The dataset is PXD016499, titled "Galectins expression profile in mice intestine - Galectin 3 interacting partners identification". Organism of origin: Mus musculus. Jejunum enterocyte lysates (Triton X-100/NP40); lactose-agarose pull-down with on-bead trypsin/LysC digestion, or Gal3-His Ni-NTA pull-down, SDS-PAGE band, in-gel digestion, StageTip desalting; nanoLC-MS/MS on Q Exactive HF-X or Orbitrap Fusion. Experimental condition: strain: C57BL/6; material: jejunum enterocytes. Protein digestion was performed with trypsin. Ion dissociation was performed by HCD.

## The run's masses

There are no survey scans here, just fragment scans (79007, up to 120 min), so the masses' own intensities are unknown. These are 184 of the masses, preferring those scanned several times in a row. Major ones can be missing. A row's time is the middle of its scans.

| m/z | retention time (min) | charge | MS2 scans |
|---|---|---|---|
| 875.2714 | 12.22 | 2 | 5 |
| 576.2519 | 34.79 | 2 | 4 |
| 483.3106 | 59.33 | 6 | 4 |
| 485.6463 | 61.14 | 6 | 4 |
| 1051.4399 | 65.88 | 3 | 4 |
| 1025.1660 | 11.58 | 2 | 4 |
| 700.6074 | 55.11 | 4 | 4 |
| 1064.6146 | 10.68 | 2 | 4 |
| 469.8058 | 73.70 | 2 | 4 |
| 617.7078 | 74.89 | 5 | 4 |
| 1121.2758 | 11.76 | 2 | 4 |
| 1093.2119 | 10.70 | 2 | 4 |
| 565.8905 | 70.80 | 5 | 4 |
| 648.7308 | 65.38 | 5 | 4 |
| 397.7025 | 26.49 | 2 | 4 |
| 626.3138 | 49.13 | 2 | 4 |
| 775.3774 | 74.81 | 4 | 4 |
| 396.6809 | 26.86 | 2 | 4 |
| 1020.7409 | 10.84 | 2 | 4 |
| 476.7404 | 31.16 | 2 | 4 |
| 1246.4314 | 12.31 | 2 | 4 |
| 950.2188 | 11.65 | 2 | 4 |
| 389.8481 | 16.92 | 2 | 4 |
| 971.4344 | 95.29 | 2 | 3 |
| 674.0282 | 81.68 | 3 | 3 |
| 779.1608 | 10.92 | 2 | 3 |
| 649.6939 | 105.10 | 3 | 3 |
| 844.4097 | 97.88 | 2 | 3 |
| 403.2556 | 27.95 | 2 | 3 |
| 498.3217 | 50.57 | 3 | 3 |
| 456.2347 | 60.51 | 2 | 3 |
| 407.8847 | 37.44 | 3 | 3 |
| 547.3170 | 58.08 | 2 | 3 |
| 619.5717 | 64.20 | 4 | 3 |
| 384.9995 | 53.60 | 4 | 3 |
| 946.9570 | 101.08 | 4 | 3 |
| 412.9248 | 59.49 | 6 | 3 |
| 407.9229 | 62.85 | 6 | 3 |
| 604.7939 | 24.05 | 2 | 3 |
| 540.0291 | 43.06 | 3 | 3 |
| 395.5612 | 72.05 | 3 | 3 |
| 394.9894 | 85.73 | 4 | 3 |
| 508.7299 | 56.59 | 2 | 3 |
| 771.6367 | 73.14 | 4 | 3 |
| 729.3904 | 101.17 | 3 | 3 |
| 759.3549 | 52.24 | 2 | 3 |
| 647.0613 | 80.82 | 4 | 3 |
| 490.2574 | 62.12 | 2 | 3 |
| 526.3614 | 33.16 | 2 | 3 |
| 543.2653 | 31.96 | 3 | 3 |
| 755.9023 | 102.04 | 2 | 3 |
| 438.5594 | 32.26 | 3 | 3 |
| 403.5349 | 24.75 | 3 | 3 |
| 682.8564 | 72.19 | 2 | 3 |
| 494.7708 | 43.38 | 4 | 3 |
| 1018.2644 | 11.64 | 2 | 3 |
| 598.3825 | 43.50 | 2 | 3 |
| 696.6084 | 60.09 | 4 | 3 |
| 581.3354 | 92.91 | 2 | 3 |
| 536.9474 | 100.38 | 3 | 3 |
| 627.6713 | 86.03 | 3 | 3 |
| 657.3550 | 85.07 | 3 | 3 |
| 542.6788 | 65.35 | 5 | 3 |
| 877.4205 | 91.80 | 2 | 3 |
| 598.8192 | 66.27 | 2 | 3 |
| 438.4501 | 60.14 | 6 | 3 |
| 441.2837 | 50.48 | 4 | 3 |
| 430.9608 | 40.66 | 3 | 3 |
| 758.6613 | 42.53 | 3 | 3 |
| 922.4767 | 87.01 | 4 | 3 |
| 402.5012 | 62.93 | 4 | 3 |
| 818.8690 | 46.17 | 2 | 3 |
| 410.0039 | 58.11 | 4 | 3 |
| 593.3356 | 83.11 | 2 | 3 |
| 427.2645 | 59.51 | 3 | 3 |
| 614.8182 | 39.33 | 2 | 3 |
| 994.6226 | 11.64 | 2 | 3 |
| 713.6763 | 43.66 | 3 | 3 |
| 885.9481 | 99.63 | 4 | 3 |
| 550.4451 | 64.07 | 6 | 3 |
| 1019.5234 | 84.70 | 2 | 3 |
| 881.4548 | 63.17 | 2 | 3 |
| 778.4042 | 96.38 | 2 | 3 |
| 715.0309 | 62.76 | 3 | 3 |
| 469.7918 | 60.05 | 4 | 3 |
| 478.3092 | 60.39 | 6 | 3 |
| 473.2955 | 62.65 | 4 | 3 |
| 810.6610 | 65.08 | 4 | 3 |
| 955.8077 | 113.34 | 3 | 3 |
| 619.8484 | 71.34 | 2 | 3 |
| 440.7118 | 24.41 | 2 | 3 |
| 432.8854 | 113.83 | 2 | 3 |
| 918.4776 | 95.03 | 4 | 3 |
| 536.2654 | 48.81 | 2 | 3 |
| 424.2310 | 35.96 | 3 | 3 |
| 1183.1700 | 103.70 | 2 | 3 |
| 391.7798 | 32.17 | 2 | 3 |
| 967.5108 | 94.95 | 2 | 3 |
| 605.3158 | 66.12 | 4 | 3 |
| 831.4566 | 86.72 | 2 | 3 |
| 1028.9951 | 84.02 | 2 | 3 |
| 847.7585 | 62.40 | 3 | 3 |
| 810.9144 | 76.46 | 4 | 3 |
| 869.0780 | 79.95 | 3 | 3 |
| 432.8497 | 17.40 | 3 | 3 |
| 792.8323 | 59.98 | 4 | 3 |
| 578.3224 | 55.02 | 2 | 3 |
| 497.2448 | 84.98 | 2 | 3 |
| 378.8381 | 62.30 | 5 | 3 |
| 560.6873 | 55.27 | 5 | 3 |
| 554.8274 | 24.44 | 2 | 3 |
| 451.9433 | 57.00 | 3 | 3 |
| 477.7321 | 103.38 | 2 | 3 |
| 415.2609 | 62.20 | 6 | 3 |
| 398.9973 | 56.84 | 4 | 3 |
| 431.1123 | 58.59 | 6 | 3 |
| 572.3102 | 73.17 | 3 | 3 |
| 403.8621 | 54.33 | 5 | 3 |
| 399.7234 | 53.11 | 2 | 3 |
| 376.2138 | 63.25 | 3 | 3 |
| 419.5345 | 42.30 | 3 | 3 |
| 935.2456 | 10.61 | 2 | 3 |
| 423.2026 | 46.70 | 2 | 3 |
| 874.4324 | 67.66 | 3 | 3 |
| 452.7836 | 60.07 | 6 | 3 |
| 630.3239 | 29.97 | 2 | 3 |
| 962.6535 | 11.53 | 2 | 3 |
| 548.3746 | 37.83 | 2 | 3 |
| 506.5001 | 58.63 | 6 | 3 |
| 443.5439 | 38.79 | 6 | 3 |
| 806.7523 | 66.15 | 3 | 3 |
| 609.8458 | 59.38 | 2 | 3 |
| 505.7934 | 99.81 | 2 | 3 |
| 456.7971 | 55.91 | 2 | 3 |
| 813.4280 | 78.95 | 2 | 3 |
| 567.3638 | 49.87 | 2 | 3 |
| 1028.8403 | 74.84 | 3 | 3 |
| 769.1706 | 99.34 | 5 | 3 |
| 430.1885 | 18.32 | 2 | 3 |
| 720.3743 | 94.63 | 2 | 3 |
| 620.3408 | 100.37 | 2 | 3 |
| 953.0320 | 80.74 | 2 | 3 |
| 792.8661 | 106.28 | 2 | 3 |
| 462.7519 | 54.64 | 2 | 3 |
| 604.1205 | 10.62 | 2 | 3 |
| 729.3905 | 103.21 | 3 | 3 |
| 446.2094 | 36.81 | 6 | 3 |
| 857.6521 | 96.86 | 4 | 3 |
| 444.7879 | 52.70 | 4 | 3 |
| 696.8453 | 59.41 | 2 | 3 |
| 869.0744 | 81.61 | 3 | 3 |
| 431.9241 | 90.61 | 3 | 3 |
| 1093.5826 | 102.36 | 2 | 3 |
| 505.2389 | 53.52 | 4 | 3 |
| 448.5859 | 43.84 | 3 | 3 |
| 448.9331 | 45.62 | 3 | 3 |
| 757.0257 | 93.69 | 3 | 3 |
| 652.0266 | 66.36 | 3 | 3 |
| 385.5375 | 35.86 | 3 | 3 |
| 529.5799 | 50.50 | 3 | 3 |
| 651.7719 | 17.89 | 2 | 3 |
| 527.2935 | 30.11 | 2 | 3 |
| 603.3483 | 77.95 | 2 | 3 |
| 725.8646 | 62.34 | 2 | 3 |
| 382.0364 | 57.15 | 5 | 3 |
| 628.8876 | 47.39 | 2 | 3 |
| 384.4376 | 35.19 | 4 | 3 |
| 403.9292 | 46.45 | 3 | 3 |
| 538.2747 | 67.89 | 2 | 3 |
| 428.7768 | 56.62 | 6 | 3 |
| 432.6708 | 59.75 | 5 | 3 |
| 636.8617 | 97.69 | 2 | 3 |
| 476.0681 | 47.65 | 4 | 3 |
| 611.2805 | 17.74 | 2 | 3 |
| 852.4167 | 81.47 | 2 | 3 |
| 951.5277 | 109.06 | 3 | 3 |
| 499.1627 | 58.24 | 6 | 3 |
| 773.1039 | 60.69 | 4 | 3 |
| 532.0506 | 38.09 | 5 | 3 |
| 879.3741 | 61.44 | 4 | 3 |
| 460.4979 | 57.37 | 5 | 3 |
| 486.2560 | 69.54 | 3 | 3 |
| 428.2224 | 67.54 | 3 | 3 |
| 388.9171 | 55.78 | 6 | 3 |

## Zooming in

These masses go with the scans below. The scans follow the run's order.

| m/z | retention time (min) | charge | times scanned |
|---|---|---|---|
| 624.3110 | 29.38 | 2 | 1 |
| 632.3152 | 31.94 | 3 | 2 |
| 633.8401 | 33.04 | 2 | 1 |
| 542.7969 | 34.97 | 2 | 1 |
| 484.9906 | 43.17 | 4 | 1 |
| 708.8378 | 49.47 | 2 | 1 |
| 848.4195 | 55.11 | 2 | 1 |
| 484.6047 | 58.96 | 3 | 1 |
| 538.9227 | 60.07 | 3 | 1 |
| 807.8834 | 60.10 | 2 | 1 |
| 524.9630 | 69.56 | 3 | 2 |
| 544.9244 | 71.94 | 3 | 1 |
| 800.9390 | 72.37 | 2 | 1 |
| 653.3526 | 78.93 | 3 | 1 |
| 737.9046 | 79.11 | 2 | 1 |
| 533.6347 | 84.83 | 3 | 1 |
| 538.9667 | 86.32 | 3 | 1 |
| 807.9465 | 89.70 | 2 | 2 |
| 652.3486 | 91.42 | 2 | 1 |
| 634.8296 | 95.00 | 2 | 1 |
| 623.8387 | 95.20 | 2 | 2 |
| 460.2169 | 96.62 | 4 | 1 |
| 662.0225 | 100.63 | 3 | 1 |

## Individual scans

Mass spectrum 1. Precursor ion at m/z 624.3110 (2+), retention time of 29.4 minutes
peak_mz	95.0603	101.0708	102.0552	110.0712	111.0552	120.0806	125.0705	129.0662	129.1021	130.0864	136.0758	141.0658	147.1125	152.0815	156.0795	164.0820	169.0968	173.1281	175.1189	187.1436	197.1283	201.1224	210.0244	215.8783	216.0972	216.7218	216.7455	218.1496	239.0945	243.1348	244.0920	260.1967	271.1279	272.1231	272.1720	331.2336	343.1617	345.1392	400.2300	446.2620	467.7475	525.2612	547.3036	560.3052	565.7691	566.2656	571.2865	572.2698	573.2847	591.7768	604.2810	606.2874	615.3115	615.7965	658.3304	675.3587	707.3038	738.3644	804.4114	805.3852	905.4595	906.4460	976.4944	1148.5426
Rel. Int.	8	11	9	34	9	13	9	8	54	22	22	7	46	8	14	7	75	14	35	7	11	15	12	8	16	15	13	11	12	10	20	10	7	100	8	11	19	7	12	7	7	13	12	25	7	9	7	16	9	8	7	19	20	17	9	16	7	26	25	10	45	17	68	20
Peptide: VD[+57.0215]ATEQTDLAK, 80%; else [+57.0215]-VDATEQTDLAK, 10%
Too few site-determining ions to place the modification firmly.
Fragment ions for the first candidate: y1+ = 147.1125, y2+ = 218.1496, y3+ = 331.2336, y4+ = 446.2620, y5+ = 547.3036, y6+ = 675.3587, y7+ = 804.4114, y8+ = 905.4595, y9+ = 976.4944, y10+ = 1148.5426, b2+ = 272.1231, b3+ = 343.1617, y1-H2O+ = 129.1021, y1-NH3+ = 130.0864, y2-NH3+ = 201.1224, y6-NH3+ = 658.3304, y10-H2O++ = 565.7691, y10-NH3++ = 566.2656, prec-H2O++ = 615.3115, prec-NH3++ = 615.7965, int(D[+57.0215]A-CO) = 216.0972, int(D[+57.0215]A) = 244.0920, int(D[+57.0215]AT) = 345.1392, immonium Q = 101.0708, immonium E = 102.0552

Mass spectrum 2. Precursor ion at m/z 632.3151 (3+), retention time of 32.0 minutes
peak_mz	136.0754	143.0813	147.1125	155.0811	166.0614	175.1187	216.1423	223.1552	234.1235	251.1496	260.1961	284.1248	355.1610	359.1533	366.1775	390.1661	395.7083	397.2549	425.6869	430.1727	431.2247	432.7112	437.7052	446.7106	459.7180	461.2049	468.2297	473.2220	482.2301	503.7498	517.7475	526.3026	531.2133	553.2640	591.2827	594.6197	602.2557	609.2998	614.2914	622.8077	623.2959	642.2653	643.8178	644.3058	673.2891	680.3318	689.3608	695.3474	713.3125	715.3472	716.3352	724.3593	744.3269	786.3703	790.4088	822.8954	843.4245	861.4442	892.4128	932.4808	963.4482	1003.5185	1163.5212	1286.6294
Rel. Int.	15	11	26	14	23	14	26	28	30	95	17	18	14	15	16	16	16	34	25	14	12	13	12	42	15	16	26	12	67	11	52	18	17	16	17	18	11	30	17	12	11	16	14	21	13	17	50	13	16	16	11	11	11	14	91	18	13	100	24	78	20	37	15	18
Peptide: LHDKDPGEAAATYEHIK, 99%
Fragment ions: y1+ = 147.1125, y2+ = 260.1961, y3+ = 397.2549, y4+ = 526.3026, y5+ = 689.3608, y6+ = 790.4088, y6++ = 395.7083, y7+ = 861.4442, y7++ = 431.2247, y8+ = 932.4808, y9+ = 1003.5185, y12+ = 1286.6294, y12++ = 643.8178, y15++ = 822.8954, y16+++ = 594.6197, b2+ = 251.1496, b3+ = 366.1775, b5+ = 609.2998, b8+ = 892.4128, b8++ = 446.7106, b9+ = 963.4482, b9++ = 482.2301, b10++ = 517.7475, b11++ = 553.2640, b5-H2O+ = 591.2827, b8-H2O++ = 437.7052, b9-H2O++ = 473.2220, a2+ = 223.1552, int(AA) = 143.0813, int(PG) = 155.0811, int(PGE) = 284.1248, int(PGEA) = 355.1610, int(DKD) = 359.1533, int(YEH) = 430.1727, immonium Y = 136.0754

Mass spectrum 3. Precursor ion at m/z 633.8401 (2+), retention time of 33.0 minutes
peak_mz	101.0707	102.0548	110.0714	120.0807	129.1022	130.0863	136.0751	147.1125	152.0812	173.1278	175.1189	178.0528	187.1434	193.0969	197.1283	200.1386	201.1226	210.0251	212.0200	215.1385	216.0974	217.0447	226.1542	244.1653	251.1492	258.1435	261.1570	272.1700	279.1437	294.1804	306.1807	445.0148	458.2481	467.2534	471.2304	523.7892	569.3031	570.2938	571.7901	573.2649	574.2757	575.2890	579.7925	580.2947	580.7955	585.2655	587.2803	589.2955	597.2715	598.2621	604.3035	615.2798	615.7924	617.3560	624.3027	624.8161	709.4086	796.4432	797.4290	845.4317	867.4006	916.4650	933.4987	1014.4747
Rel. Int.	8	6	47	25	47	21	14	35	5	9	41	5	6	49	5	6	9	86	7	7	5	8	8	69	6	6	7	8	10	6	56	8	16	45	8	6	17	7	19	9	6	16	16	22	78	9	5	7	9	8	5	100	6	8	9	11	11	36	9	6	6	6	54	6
Peptide: [+57.0215]-YIHSANVLHR, 60%
Fragment ions: y1+ = 175.1189, y6+ = 709.4086, y7+ = 796.4432, y8+ = 933.4987, y8++ = 467.2534, y9++ = 523.7892, b3+ = 471.2304, y8-NH3+ = 916.4650, y8-H2O++ = 458.2481, a1+ = 193.0969, a2+ = 306.1807, immonium H = 110.0714, immonium Y = 136.0751

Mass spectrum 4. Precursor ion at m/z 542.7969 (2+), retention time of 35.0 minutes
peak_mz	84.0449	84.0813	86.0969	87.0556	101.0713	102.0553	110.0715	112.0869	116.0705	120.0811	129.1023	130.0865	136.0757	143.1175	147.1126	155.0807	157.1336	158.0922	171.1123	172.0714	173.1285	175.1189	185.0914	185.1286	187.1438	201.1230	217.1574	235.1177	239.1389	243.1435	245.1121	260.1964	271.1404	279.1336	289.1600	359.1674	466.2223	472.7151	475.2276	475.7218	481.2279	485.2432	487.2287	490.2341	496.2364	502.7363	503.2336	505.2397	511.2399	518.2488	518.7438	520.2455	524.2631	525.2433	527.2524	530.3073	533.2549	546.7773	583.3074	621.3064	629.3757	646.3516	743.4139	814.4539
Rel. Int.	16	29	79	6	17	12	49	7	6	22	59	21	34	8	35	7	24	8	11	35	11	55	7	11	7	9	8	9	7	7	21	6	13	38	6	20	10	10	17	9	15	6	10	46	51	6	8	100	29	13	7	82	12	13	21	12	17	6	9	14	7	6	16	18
Peptide: GNVANVQINR, 99%
Fragment ions: y1+ = 175.1189, y2+ = 289.1600, y4+ = 530.3073, y5+ = 629.3757, y6+ = 743.4139, y7+ = 814.4539, b2+ = 172.0714, b3+ = 271.1404, y1-NH3+ = 158.0922, a3+ = 243.1435, immonium Q-NH3 = 84.0449, immonium L/I = 86.0969, immonium N = 87.0556, immonium Q = 101.0713, immonium R-NH3 = 112.0869

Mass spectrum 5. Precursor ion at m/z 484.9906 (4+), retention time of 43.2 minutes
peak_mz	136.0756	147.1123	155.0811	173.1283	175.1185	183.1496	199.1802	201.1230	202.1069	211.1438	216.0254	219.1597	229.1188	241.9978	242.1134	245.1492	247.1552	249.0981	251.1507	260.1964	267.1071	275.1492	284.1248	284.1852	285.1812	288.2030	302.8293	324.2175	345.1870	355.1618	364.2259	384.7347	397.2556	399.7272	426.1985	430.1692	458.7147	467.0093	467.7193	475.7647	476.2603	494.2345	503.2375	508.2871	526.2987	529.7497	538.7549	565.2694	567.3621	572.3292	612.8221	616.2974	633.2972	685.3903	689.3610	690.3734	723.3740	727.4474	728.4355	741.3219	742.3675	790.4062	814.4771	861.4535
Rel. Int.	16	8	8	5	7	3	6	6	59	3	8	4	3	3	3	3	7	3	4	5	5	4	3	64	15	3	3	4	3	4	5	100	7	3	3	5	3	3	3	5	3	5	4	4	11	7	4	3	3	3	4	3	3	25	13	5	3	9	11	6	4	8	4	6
Relative to scan 2, the neutral mass is about 42.01 Da heavier. Shared peaks include scan 2's y1+, y2+, y3+, y4+, y5+, y6+ and y7+. Shifted by that mass, divided by the ion's charge: that scan's b8++ to 467.7193, b9++ to 503.2375, b10++ to 538.7549.
Peptide: [+42.0106]-LHDKDPGEAAATYEHIK, 90%
Fragment ions: y1+ = 147.1123, y2+ = 260.1964, y3+ = 397.2556, y4+ = 526.2987, y5+ = 689.3610, y5++ = 345.1870, y6+ = 790.4062, y7+ = 861.4535, b8++ = 467.7193, b9++ = 503.2375, b10++ = 538.7549, y4-H2O+ = 508.2871, b2-H2O+ = 275.1492, b5-H2O+ = 633.2972, b8-H2O++ = 458.7147, b9-H2O++ = 494.2345, b10-H2O++ = 529.7497, b11-H2O++ = 565.2694, int(PGE) = 284.1248, int(PGEA) = 355.1618, int(PGEAA) = 426.1985, int(YEH) = 430.1692, immonium Y = 136.0756

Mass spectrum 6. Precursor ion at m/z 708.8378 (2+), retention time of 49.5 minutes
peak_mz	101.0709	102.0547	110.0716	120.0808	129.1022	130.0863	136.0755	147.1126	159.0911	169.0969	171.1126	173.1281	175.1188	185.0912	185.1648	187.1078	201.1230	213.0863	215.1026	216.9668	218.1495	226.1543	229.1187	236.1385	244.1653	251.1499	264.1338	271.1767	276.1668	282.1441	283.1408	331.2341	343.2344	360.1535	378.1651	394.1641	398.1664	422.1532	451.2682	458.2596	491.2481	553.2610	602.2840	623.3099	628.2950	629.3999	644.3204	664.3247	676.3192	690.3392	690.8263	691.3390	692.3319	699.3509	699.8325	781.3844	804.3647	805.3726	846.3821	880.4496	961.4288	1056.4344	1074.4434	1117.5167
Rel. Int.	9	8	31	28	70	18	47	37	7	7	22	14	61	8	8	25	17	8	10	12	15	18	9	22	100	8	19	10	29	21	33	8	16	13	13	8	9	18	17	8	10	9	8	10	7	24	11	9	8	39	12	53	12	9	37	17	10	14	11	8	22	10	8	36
Peptide: [+42.0106]-EKGVDC[+57.0215]DIDVPK, 90%
Fragment ions: y1+ = 147.1126, y2+ = 244.1653, y3+ = 343.2344, y4+ = 458.2596, y8+ = 961.4288, y10+ = 1117.5167, y11++ = 623.3099, b9+ = 1074.4434, y1-H2O+ = 129.1022, y1-NH3+ = 130.0863, y2-H2O+ = 226.1543, b2-H2O+ = 282.1441, b5-H2O+ = 553.2610, b9-H2O+ = 1056.4344, prec-H2O++ = 699.8325, immonium E = 102.0547

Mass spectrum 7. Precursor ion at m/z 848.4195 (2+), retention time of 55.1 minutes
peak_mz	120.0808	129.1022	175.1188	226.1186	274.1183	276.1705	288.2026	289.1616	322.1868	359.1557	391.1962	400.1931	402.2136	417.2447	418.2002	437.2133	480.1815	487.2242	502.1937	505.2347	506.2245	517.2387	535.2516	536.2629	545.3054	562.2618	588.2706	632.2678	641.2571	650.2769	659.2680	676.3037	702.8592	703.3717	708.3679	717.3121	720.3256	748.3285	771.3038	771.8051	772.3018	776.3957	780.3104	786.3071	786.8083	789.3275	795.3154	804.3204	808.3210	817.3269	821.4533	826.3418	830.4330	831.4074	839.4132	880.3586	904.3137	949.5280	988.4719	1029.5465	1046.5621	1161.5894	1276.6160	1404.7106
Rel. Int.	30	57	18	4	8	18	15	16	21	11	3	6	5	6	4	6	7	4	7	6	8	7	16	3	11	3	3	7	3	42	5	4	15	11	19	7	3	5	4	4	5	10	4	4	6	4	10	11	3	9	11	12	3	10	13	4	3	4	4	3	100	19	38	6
Peptide: GSFKDDPQLYQEIR, 99%
Fragment ions: y1+ = 175.1188, y2+ = 288.2026, y3+ = 417.2447, y4+ = 545.3054, y5+ = 708.3679, y6+ = 821.4533, y8+ = 1046.5621, y9+ = 1161.5894, y10+ = 1276.6160, y11+ = 1404.7106, y11++ = 702.8592, y12++ = 776.3957, b5+ = 535.2516, b6+ = 650.2769, b9+ = 988.4719, b3-H2O+ = 274.1183, b4-H2O+ = 402.2136, b5-H2O+ = 517.2387, b6-H2O+ = 632.2678, prec-H2O++ = 839.4132, int(PQ) = 226.1186, int(FK) = 276.1705, int(KDD) = 359.1557, int(FKD) = 391.1962, int(FKDD) = 506.2245, immonium F = 120.0808

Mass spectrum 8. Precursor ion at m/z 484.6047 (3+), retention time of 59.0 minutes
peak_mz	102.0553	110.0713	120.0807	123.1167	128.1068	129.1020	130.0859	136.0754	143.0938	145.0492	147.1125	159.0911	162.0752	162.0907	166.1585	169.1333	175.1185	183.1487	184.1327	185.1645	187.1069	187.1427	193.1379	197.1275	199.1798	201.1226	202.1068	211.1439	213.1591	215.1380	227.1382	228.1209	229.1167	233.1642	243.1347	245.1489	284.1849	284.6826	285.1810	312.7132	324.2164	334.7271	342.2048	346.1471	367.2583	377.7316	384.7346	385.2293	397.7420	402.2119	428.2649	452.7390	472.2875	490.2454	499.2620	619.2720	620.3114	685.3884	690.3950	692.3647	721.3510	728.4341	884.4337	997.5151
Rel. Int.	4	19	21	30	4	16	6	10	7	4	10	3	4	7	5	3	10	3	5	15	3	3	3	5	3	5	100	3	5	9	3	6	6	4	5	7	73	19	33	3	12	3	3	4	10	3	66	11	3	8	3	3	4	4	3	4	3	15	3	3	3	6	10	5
Peptide: IVELLSETEKYK, 90%
Fragment ions: y1+ = 147.1125, y7+ = 884.4337, y8+ = 997.5151, y8++ = 499.2620, b2+ = 213.1591, b3+ = 342.2048, y1-H2O+ = 129.1020, y1-NH3+ = 130.0859, a2+ = 185.1645, immonium E = 102.0553, immonium Y = 136.0754

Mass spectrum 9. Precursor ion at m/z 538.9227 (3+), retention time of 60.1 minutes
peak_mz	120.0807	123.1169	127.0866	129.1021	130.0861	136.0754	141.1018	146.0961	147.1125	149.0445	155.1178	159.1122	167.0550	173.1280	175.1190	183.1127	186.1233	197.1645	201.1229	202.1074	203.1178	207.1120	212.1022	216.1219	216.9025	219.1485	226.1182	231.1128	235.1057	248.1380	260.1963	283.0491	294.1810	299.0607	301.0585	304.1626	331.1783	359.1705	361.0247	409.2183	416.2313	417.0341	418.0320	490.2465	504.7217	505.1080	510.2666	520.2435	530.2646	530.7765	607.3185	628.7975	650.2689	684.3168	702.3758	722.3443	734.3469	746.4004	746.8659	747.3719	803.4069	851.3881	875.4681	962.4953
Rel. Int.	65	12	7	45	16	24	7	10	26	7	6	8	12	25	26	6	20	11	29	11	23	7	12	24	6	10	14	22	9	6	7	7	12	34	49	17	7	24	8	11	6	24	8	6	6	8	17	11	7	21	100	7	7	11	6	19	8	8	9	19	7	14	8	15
Peptide: [+26.0157]-FGQYNKEDPTSFR, 75%
Fragment ions: y1+ = 175.1190, y3+ = 409.2183, y4+ = 510.2666, y5+ = 607.3185, y5++ = 304.1626, y6+ = 722.3443, y7+ = 851.3881, y8++ = 490.2465, y10++ = 628.7975, b2+ = 231.1128, b3+ = 359.1705, b8++ = 504.7217, y11-NH3++ = 684.3168, a1+ = 146.0961, a2+ = 203.1178, a3+ = 331.1783, immonium F = 120.0807, immonium Y = 136.0754

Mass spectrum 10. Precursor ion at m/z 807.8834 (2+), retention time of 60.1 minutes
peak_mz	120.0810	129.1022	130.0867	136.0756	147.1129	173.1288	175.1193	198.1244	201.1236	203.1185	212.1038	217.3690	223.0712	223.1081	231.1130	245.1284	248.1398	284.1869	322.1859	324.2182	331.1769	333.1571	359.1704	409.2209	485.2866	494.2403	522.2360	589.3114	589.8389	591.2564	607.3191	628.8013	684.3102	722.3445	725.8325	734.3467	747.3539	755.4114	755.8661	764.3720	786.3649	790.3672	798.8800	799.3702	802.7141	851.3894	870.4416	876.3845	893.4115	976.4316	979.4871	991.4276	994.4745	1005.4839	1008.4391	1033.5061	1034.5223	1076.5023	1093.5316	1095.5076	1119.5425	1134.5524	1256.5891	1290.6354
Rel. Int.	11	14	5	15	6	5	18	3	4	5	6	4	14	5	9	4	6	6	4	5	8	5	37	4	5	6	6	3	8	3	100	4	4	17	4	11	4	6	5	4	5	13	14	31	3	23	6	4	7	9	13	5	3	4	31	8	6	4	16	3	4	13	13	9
Peptide: [+26.0157]-FGQYNKEDPTSFR, 75%
Fragment ions: y1+ = 175.1193, y2+ = 322.1859, y3+ = 409.2209, y5+ = 607.3191, y6+ = 722.3445, y7+ = 851.3894, y8+ = 979.4871, y9+ = 1093.5316, y10+ = 1256.5891, y10++ = 628.8013, b2+ = 231.1130, b3+ = 359.1704, b4+ = 522.2360, b6+ = 764.3720, b7+ = 893.4115, b8+ = 1008.4391, y5-H2O+ = 589.3114, y9-NH3+ = 1076.5023, y11-NH3++ = 684.3102, b6-NH3+ = 747.3539, b7-NH3+ = 876.3845, b8-NH3+ = 991.4276, a2+ = 203.1185, a3+ = 331.1769, a4+ = 494.2403, prec-H2O++ = 798.8800, prec-NH3++ = 799.3702, immonium F = 120.0810, immonium Y = 136.0756

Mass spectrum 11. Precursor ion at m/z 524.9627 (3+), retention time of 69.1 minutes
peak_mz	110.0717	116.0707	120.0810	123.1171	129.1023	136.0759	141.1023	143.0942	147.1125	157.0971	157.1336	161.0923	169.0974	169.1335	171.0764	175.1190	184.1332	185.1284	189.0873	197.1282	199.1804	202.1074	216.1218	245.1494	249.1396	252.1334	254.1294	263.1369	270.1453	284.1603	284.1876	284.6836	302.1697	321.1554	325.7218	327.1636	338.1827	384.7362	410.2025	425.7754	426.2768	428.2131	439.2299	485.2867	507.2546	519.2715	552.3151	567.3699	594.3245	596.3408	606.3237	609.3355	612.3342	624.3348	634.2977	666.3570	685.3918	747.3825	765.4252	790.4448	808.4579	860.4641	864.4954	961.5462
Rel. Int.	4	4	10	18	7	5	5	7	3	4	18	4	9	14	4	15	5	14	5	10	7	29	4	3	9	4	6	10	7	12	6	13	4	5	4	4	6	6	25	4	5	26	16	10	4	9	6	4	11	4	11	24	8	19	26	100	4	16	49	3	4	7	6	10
Peptide: LAPATGTPVVGGLTYR, 99%
Fragment ions: y1+ = 175.1190, y2+ = 338.1827, y3+ = 439.2299, y4+ = 552.3151, y5+ = 609.3355, y6+ = 666.3570, y7+ = 765.4252, y8+ = 864.4954, y9+ = 961.5462, b2+ = 185.1284, b7+ = 612.3342, b9+ = 808.4579, y2-NH3+ = 321.1554, b7-H2O+ = 594.3245, b9-H2O+ = 790.4448, a2+ = 157.1336, int(VG-CO) = 129.1023, int(AP-CO) = 141.1023, int(VG) = 157.0971, int(AP) = 169.0974, int(PV-CO) = 169.1335, int(PV) = 197.1282, int(PAT-H2O) = 252.1334, int(PAT) = 270.1453, int(PATG) = 327.1636, int(PATGT) = 428.2131, immonium Y = 136.0759
Probable second peptide in the scan: STLIDALC[+57.0215]R [z=2] - b2+ = 189.0873, b3+ = 302.1697, y4+ = 519.2715, y5+ = 634.2977, y6+ = 747.3825, y7+ = 860.4641

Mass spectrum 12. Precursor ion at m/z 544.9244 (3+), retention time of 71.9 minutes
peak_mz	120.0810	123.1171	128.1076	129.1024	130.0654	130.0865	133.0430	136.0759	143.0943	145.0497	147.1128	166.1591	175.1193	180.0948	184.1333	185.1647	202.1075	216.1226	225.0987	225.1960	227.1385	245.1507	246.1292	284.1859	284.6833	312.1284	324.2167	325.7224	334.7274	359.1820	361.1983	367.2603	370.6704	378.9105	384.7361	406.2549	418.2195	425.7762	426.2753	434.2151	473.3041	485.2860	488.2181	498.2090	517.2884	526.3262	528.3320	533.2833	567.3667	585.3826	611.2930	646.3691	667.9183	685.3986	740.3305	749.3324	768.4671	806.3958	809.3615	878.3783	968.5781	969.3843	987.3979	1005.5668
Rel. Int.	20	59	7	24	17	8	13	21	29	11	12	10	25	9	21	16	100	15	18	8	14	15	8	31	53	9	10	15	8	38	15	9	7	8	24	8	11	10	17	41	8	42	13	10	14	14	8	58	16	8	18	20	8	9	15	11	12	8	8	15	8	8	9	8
Peptide: SHSWLESC[+57.0215]IVGW[+15.9949]R, 65%
Fragment ions: y1+ = 175.1193, y3+ = 434.2151, y4+ = 533.2833, y5+ = 646.3691, y6+ = 806.3958, b2+ = 225.0987, b3+ = 312.1284, b4+ = 498.2090, b5+ = 611.2930, b6+ = 740.3305, b6++ = 370.6704, b8+ = 987.3979, y2-H2O+ = 359.1820, b7-H2O+ = 809.3615, b8-H2O+ = 969.3843, immonium C(cam) = 133.0430

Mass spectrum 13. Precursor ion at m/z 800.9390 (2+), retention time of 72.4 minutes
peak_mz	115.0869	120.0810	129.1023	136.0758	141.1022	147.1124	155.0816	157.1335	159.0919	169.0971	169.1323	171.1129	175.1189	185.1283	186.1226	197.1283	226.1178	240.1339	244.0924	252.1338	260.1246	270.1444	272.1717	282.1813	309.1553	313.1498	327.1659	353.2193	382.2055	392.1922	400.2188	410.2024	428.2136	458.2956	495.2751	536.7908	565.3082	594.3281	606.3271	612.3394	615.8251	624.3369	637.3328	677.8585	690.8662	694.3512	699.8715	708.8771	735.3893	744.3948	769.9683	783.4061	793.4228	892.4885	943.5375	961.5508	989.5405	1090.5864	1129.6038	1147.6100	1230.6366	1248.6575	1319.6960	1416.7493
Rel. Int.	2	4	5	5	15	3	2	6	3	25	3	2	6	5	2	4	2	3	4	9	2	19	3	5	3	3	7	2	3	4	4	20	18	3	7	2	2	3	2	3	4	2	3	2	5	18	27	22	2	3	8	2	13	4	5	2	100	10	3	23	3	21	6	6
Compared with scan 11, this peptide measures about 28.00 Da heavier. Shared peaks include scan 11's b2+, b7+ and y1+. Shifted by that mass: that scan's y5+ to 637.3328, y6+ to 694.3512, y7+ to 793.4228, y8+ to 892.4885, y9+ to 989.5405.
Peptide: LAPATGTPVVGGLT[+27.9949]YR, 85%
Fragment ions: y1+ = 175.1189, y5+ = 637.3328, y6+ = 694.3512, y7+ = 793.4228, y8+ = 892.4885, y9+ = 989.5405, y9++ = 495.2751, y10+ = 1090.5864, y11+ = 1147.6100, y12+ = 1248.6575, y13+ = 1319.6960, y14+ = 1416.7493, y14++ = 708.8771, y15++ = 744.3948, b2+ = 185.1283, b3+ = 282.1813, b4+ = 353.2193, b7+ = 612.3394, y10-H2O++ = 536.7908, y11-H2O+ = 1129.6038, y11-H2O++ = 565.3082, y12-H2O+ = 1230.6366, y12-H2O++ = 615.8251, y14-H2O++ = 699.8715, y15-H2O++ = 735.3893, b7-H2O+ = 594.3281, a2+ = 157.1335, int(AP-CO) = 141.1022, int(AP) = 169.0971, int(PV-CO) = 169.1323, int(GL) = 171.1129, int(PV) = 197.1283, int(APA) = 240.1339, int(PAT-H2O) = 252.1338, int(TGT) = 260.1246, int(PAT) = 270.1444, int(PATG) = 327.1659, int(PATGT) = 428.2136, immonium Y = 136.0758

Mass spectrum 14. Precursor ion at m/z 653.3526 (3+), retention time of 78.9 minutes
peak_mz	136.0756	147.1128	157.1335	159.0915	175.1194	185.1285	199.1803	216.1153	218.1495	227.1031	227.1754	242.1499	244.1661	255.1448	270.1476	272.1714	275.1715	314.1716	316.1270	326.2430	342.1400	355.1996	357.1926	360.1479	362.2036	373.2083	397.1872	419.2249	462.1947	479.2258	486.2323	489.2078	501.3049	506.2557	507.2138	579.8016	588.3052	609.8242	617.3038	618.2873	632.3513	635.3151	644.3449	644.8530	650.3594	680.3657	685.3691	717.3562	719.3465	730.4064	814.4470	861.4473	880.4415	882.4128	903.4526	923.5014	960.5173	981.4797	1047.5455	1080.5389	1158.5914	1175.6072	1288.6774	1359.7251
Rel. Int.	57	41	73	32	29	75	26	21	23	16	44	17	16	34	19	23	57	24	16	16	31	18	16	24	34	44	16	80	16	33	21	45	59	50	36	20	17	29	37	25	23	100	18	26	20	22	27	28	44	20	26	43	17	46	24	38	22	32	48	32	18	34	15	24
Peptide: KLAEW[+15.9949]VAIQSVSAWPEK, 30%
Fragment ions: y1+ = 147.1128, y3+ = 373.2083, y6+ = 717.3562, y8+ = 903.4526, b5+ = 644.3449, b7+ = 814.4470, y3-H2O+ = 355.1996, immonium W = 159.0915

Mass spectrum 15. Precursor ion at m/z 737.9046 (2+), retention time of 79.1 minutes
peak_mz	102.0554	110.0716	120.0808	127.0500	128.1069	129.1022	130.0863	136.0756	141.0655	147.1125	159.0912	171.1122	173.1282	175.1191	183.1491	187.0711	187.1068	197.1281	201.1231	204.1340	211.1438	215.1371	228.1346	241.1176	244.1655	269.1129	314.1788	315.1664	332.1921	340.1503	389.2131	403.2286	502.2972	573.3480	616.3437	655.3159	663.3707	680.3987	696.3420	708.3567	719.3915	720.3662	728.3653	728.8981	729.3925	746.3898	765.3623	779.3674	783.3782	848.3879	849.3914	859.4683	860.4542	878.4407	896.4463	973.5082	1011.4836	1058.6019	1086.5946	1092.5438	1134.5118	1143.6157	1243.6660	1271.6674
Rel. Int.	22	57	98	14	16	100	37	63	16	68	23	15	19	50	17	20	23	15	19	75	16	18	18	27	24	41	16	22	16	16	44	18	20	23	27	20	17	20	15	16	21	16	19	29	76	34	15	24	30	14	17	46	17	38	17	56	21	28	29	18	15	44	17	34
Peptide: DVDRFLINLGQGK, 99%
Fragment ions: y1+ = 147.1125, y2+ = 204.1340, y3+ = 332.1921, y4+ = 389.2131, y5+ = 502.2972, y6+ = 616.3437, y10++ = 573.3480, y12++ = 680.3987, b6+ = 746.3898, b7+ = 859.4683, b8+ = 973.5082, b9+ = 1086.5946, b10+ = 1143.6157, b11+ = 1271.6674, y1-H2O+ = 129.1022, y1-NH3+ = 130.0863, y3-NH3+ = 315.1664, y11-NH3+ = 1243.6660, b6-H2O+ = 728.3653, a2+ = 187.1068, a9+ = 1058.6019, prec-H2O++ = 728.8981, prec-NH3++ = 729.3925, int(LG) = 171.1122, int(IN) = 228.1346, immonium F = 120.0808

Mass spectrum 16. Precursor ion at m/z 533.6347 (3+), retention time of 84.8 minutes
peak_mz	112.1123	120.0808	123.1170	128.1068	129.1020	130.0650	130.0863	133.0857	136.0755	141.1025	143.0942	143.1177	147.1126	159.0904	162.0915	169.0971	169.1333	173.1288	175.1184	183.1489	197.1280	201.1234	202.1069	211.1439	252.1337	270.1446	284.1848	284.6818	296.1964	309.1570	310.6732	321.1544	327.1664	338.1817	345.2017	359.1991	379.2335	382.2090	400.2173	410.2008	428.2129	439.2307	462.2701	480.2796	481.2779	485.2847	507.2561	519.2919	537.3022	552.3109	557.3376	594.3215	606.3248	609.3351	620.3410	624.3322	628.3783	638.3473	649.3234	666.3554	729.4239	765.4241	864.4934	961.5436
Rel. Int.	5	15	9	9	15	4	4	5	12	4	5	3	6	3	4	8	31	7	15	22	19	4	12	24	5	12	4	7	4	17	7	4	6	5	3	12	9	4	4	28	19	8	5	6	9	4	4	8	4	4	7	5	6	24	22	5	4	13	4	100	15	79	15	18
Compared with scan 11, the neutral mass is about 26.02 Da heavier. Shared peaks include scan 11's y2+, y3+, y4+, y5+, y6+, y7+, y8+ and y9+. Moved by the same mass: scan 11's b2+ to 211.1439, b7+ to 638.3473.
Peptide: [+26.0157]-LAPATGTPVVGGLTYR, 85%
Fragment ions: y1+ = 175.1184, y2+ = 338.1817, y3+ = 439.2307, y4+ = 552.3109, y5+ = 609.3351, y6+ = 666.3554, y7+ = 765.4241, y8+ = 864.4934, y9+ = 961.5436, y9++ = 481.2779, b2+ = 211.1439, b4+ = 379.2335, b5+ = 480.2796, b6+ = 537.3022, b7+ = 638.3473, y2-NH3+ = 321.1544, y6-NH3+ = 649.3234, b5-H2O+ = 462.2701, b6-H2O+ = 519.2919, b7-H2O+ = 620.3410, a1+ = 112.1123, a2+ = 183.1489, int(AP-CO) = 141.1025, int(AP) = 169.0971, int(PV-CO) = 169.1333, int(PV) = 197.1280, int(PAT-H2O) = 252.1337, int(PAT) = 270.1446, int(PVV) = 296.1964, int(PATG) = 327.1664, int(PATGT) = 428.2129, immonium Y = 136.0755

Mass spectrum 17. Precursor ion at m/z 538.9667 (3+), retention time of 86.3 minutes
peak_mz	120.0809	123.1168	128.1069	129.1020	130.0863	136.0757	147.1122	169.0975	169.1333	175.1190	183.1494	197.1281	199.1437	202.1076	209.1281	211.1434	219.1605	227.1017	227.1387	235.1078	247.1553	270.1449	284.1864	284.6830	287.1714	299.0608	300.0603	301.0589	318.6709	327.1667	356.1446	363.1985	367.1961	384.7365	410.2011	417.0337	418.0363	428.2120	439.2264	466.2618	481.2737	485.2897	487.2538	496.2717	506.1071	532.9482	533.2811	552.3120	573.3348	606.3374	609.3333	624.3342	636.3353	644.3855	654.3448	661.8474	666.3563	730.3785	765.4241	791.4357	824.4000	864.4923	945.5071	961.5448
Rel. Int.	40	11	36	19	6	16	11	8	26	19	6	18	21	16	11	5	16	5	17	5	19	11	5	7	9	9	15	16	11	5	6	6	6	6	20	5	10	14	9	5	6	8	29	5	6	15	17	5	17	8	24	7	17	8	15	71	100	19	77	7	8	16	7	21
Against scan 11, this peptide measures about 42.01 Da heavier. Shared peaks include that scan's y1+, y3+, y4+, y5+, y6+, y7+, y8+ and y9+. Shifted by that mass: scan 11's b2+ to 227.1387, b7+ to 654.3448.
Peptide: [+42.0106]-LAPATGTPVVGGLTYR, 80%
Fragment ions: y1+ = 175.1190, y3+ = 439.2264, y4+ = 552.3120, y5+ = 609.3333, y6+ = 666.3563, y7+ = 765.4241, y8+ = 864.4923, y9+ = 961.5448, y9++ = 481.2737, b2+ = 227.1387, b5+ = 496.2717, b7+ = 654.3448, b2-H2O+ = 209.1281, b7-H2O+ = 636.3353, a1+ = 128.1069, a2+ = 199.1437, int(AP) = 169.0975, int(PV-CO) = 169.1333, int(PV) = 197.1281, int(PAT) = 270.1449, int(PATG) = 327.1667, int(PATGT) = 428.2120, immonium Y = 136.0757

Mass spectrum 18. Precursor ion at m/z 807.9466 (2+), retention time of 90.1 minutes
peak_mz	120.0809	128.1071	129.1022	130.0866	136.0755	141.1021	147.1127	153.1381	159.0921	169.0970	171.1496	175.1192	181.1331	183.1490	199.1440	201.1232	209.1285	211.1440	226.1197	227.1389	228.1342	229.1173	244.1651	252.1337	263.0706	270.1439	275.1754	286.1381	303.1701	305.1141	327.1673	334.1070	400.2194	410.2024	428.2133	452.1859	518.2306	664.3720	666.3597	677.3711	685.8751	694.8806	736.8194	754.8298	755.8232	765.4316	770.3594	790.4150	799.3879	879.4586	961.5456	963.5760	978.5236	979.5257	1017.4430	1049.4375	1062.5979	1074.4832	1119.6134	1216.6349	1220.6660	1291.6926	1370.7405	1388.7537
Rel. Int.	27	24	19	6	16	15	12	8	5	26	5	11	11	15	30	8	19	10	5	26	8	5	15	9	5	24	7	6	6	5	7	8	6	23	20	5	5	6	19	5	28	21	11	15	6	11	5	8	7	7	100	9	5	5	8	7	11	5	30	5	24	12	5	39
Compared with scan 11, the neutral mass is about 42.01 Da heavier. The peaks in common include scan 11's y1+, y6+, y7+ and y9+. Shifted by that mass: that scan's b2+ to 227.1389.
Peptide: [+42.0106]-LAPATGTPVVGGLTYR, 85%
Fragment ions: y1+ = 175.1192, y6+ = 666.3597, y7+ = 765.4316, y9+ = 961.5456, y10+ = 1062.5979, y11+ = 1119.6134, y12+ = 1220.6660, y13+ = 1291.6926, y14+ = 1388.7537, y14++ = 694.8806, b2+ = 227.1389, y14-H2O+ = 1370.7405, y14-H2O++ = 685.8751, b2-H2O+ = 209.1285, a1+ = 128.1071, a2+ = 199.1440, int(AP-CO) = 141.1021, int(AP) = 169.0970, int(GGL) = 228.1342, int(PAT-H2O) = 252.1337, int(PAT) = 270.1439, int(PATG) = 327.1673, int(PATGT) = 428.2133, immonium Y = 136.0755

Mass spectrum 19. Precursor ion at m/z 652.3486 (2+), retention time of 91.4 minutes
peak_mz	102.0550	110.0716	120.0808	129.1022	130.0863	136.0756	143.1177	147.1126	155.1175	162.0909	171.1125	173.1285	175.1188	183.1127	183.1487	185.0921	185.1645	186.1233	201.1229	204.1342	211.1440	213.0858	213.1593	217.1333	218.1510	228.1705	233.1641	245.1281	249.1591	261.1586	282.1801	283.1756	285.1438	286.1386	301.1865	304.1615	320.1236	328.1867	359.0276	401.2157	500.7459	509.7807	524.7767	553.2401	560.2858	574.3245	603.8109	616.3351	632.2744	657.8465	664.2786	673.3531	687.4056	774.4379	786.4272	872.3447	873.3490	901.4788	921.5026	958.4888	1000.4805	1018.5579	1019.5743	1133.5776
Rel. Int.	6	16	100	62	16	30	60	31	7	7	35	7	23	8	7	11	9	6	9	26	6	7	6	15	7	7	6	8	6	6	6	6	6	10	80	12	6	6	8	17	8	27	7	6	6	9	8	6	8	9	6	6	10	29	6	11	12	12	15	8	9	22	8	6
Peptide: GIDPFSLD[+57.0215]ALAK, 70%
Fragment ions: y1+ = 147.1126, y2+ = 218.1510, y5+ = 574.3245, y6+ = 687.4056, y7+ = 774.4379, y8+ = 921.5026, y9+ = 1018.5579, y9++ = 509.7807, y10+ = 1133.5776, b2+ = 171.1125, b3+ = 286.1386, y1-H2O+ = 129.1022, y1-NH3+ = 130.0863, y2-NH3+ = 201.1229, a2+ = 143.1177, int(DP-CO) = 185.0921, int(DP) = 213.0858, int(PF-CO) = 217.1333, int(PF) = 245.1281, immonium F = 120.0808

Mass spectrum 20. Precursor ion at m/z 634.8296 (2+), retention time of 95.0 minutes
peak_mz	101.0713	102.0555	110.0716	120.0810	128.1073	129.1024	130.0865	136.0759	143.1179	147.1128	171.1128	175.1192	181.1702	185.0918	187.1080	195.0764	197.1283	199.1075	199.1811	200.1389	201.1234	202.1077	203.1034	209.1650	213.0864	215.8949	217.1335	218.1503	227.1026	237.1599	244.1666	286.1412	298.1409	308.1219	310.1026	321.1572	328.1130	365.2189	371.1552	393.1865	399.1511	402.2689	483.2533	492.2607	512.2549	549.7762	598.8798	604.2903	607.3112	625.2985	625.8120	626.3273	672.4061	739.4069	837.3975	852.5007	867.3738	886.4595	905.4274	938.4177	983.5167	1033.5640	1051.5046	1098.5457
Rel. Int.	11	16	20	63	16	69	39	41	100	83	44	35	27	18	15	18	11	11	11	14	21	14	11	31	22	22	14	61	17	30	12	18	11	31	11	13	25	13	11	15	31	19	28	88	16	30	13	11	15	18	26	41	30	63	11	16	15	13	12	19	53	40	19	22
Peptide: GIDPFSLDALAK and a sodium ion in place of a proton (+21.982 Da), position not fixed by the fragments, 90%
Fragment ions: y1+ = 147.1128, y2+ = 218.1503, y4+ = 402.2689, y7+ = 739.4069, y8+ = 886.4595, y9+ = 983.5167, y9++ = 492.2607, y10+ = 1098.5457, y10++ = 549.7762, b2+ = 171.1128, b3+ = 286.1412, b8+ = 867.3738, b9+ = 938.4177, b10+ = 1051.5046, y1-H2O+ = 129.1024, y1-NH3+ = 130.0865, y2-H2O+ = 200.1389, y2-NH3+ = 201.1234, y9-H2O++ = 483.2533, b5-H2O+ = 512.2549, a2+ = 143.1179, int(DP-CO) = 185.0918, int(DP) = 213.0864, immonium F = 120.0810

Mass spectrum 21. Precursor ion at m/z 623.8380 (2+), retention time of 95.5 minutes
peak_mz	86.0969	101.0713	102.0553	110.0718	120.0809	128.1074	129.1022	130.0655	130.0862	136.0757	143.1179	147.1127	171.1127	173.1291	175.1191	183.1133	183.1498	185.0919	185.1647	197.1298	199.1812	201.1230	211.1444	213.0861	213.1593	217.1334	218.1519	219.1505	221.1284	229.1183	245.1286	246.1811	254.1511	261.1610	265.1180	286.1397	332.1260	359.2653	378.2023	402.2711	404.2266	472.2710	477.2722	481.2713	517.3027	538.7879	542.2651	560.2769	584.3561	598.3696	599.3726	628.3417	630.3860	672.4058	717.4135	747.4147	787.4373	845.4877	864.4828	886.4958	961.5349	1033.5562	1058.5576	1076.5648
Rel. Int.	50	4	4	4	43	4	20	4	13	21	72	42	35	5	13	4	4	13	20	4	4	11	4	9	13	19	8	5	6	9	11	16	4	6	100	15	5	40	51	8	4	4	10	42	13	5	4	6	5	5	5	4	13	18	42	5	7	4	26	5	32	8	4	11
Relative to scan 20, this peptide measures about 21.98 Da lighter. Shared peaks include scan 20's b2+, b3+, y1+, y2+ and y4+. Shifted by that mass, divided by the ion's charge: that scan's y7+ to 717.4135, y8+ to 864.4828, y9+ to 961.5349, y9++ to 481.2713, y10+ to 1076.5648.
Peptide: GIDPFSLDALAK, 99%
Fragment ions: y1+ = 147.1127, y2+ = 218.1519, y4+ = 402.2711, y5+ = 517.3027, y6+ = 630.3860, y7+ = 717.4135, y8+ = 864.4828, y9+ = 961.5349, y9++ = 481.2713, y10+ = 1076.5648, y10++ = 538.7879, b2+ = 171.1127, b3+ = 286.1397, y1-H2O+ = 129.1022, y1-NH3+ = 130.0862, y2-NH3+ = 201.1230, y9-H2O++ = 472.2710, y10-H2O+ = 1058.5576, a2+ = 143.1179, int(DP-CO) = 185.0919, int(DP) = 213.0861, int(PF-CO) = 217.1334, int(ID) = 229.1183, int(PF) = 245.1286, immonium L/I = 86.0969, immonium F = 120.0809

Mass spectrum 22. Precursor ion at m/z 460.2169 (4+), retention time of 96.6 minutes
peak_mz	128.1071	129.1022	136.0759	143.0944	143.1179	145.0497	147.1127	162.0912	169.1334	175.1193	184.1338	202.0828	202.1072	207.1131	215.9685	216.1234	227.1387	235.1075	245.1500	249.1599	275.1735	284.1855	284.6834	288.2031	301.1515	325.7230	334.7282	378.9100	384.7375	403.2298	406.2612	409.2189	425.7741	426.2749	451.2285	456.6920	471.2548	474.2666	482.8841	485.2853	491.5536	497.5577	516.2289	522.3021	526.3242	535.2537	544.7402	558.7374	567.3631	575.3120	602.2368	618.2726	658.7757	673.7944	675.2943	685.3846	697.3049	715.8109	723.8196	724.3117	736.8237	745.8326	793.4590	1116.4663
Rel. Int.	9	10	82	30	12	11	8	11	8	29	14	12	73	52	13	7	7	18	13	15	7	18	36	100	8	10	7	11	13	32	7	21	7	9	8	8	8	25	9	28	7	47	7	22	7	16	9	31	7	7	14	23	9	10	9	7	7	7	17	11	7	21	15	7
Peptide: AYLPVNESFGFTADLR, carrying a calcium ion in place of two protons (+37.947 Da) at an undetermined site, 90%
Fragment ions: y1+ = 175.1193, y2+ = 288.2031, y3+ = 403.2298, y4+ = 474.2666, y5+ = 575.3120, y12++ = 697.3049, y13++ = 745.8326, b2+ = 235.1075, b10+ = 1116.4663, y13-H2O++ = 736.8237, a2+ = 207.1131, immonium Y = 136.0759

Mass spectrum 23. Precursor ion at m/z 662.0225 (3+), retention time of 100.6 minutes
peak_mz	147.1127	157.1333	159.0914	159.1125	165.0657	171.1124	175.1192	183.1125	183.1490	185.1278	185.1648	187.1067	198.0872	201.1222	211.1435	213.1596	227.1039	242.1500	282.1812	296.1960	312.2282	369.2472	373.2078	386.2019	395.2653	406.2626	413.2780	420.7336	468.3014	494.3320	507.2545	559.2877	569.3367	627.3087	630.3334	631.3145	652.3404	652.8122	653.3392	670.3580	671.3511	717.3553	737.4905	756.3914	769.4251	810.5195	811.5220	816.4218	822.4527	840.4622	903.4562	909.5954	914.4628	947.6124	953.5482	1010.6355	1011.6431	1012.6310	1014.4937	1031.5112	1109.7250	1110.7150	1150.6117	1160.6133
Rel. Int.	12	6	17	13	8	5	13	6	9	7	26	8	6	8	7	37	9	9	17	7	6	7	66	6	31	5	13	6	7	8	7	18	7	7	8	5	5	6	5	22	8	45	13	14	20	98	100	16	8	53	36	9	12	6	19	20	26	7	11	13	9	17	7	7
Peptide: [+42.0106]-KLAEWVAIQSVSAWPEK, 85%
Fragment ions: y1+ = 147.1127, y3+ = 373.2078, y3++ = 187.1067, y4+ = 559.2877, y6+ = 717.3553, y7+ = 816.4218, y8+ = 903.4562, y9+ = 1031.5112, b1+ = 171.1124, b5+ = 670.3580, b6+ = 769.4251, b7+ = 840.4622, b7++ = 420.7336, b8+ = 953.5482, y9-NH3+ = 1014.4937, y9-H2O++ = 507.2545, b5-H2O+ = 652.3404, b7-H2O+ = 822.4527, b10-H2O+ = 1150.6117, immonium W = 159.0914

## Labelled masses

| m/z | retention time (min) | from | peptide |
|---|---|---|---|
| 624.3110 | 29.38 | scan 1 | VD[+57.0215]ATEQTDLAK (site uncertain) |
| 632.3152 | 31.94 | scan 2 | LHDKDPGEAAATYEHIK |
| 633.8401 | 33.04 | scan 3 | [+57.0215]-YIHSANVLHR (uncertain) |
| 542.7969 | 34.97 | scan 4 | GNVANVQINR |
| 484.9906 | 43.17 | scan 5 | [+42.0106]-LHDKDPGEAAATYEHIK |
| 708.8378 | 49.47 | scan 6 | [+42.0106]-EKGVDC[+57.0215]DIDVPK |
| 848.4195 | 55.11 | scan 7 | GSFKDDPQLYQEIR |
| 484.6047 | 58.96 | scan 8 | IVELLSETEKYK |
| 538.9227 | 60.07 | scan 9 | [+26.0157]-FGQYNKEDPTSFR (uncertain) |
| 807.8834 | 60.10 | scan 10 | [+26.0157]-FGQYNKEDPTSFR (uncertain) |
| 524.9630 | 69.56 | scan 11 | LAPATGTPVVGGLTYR |
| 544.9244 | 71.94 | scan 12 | SHSWLESC[+57.0215]IVGW[+15.9949]R (uncertain) |
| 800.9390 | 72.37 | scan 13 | LAPATGTPVVGGLT[+27.9949]YR |
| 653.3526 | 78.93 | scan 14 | KLAEW[+15.9949]VAIQSVSAWPEK (only a guess) |
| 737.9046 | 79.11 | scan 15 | DVDRFLINLGQGK |
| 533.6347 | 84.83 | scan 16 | [+26.0157]-LAPATGTPVVGGLTYR |
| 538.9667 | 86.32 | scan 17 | [+42.0106]-LAPATGTPVVGGLTYR (uncertain) |
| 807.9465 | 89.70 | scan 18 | [+42.0106]-LAPATGTPVVGGLTYR |
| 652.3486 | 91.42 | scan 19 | GIDPFSLD[+57.0215]ALAK (uncertain) |
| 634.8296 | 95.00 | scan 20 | GIDPFSLDALAK with a sodium ion in place of a proton (+21.982 Da); the site is not settled |
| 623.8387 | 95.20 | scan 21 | GIDPFSLDALAK |
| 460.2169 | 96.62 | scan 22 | AYLPVNESFGFTADLR with a calcium ion in place of two protons (+37.947 Da) (unlocalised) |
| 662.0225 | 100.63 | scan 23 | [+42.0106]-KLAEWVAIQSVSAWPEK |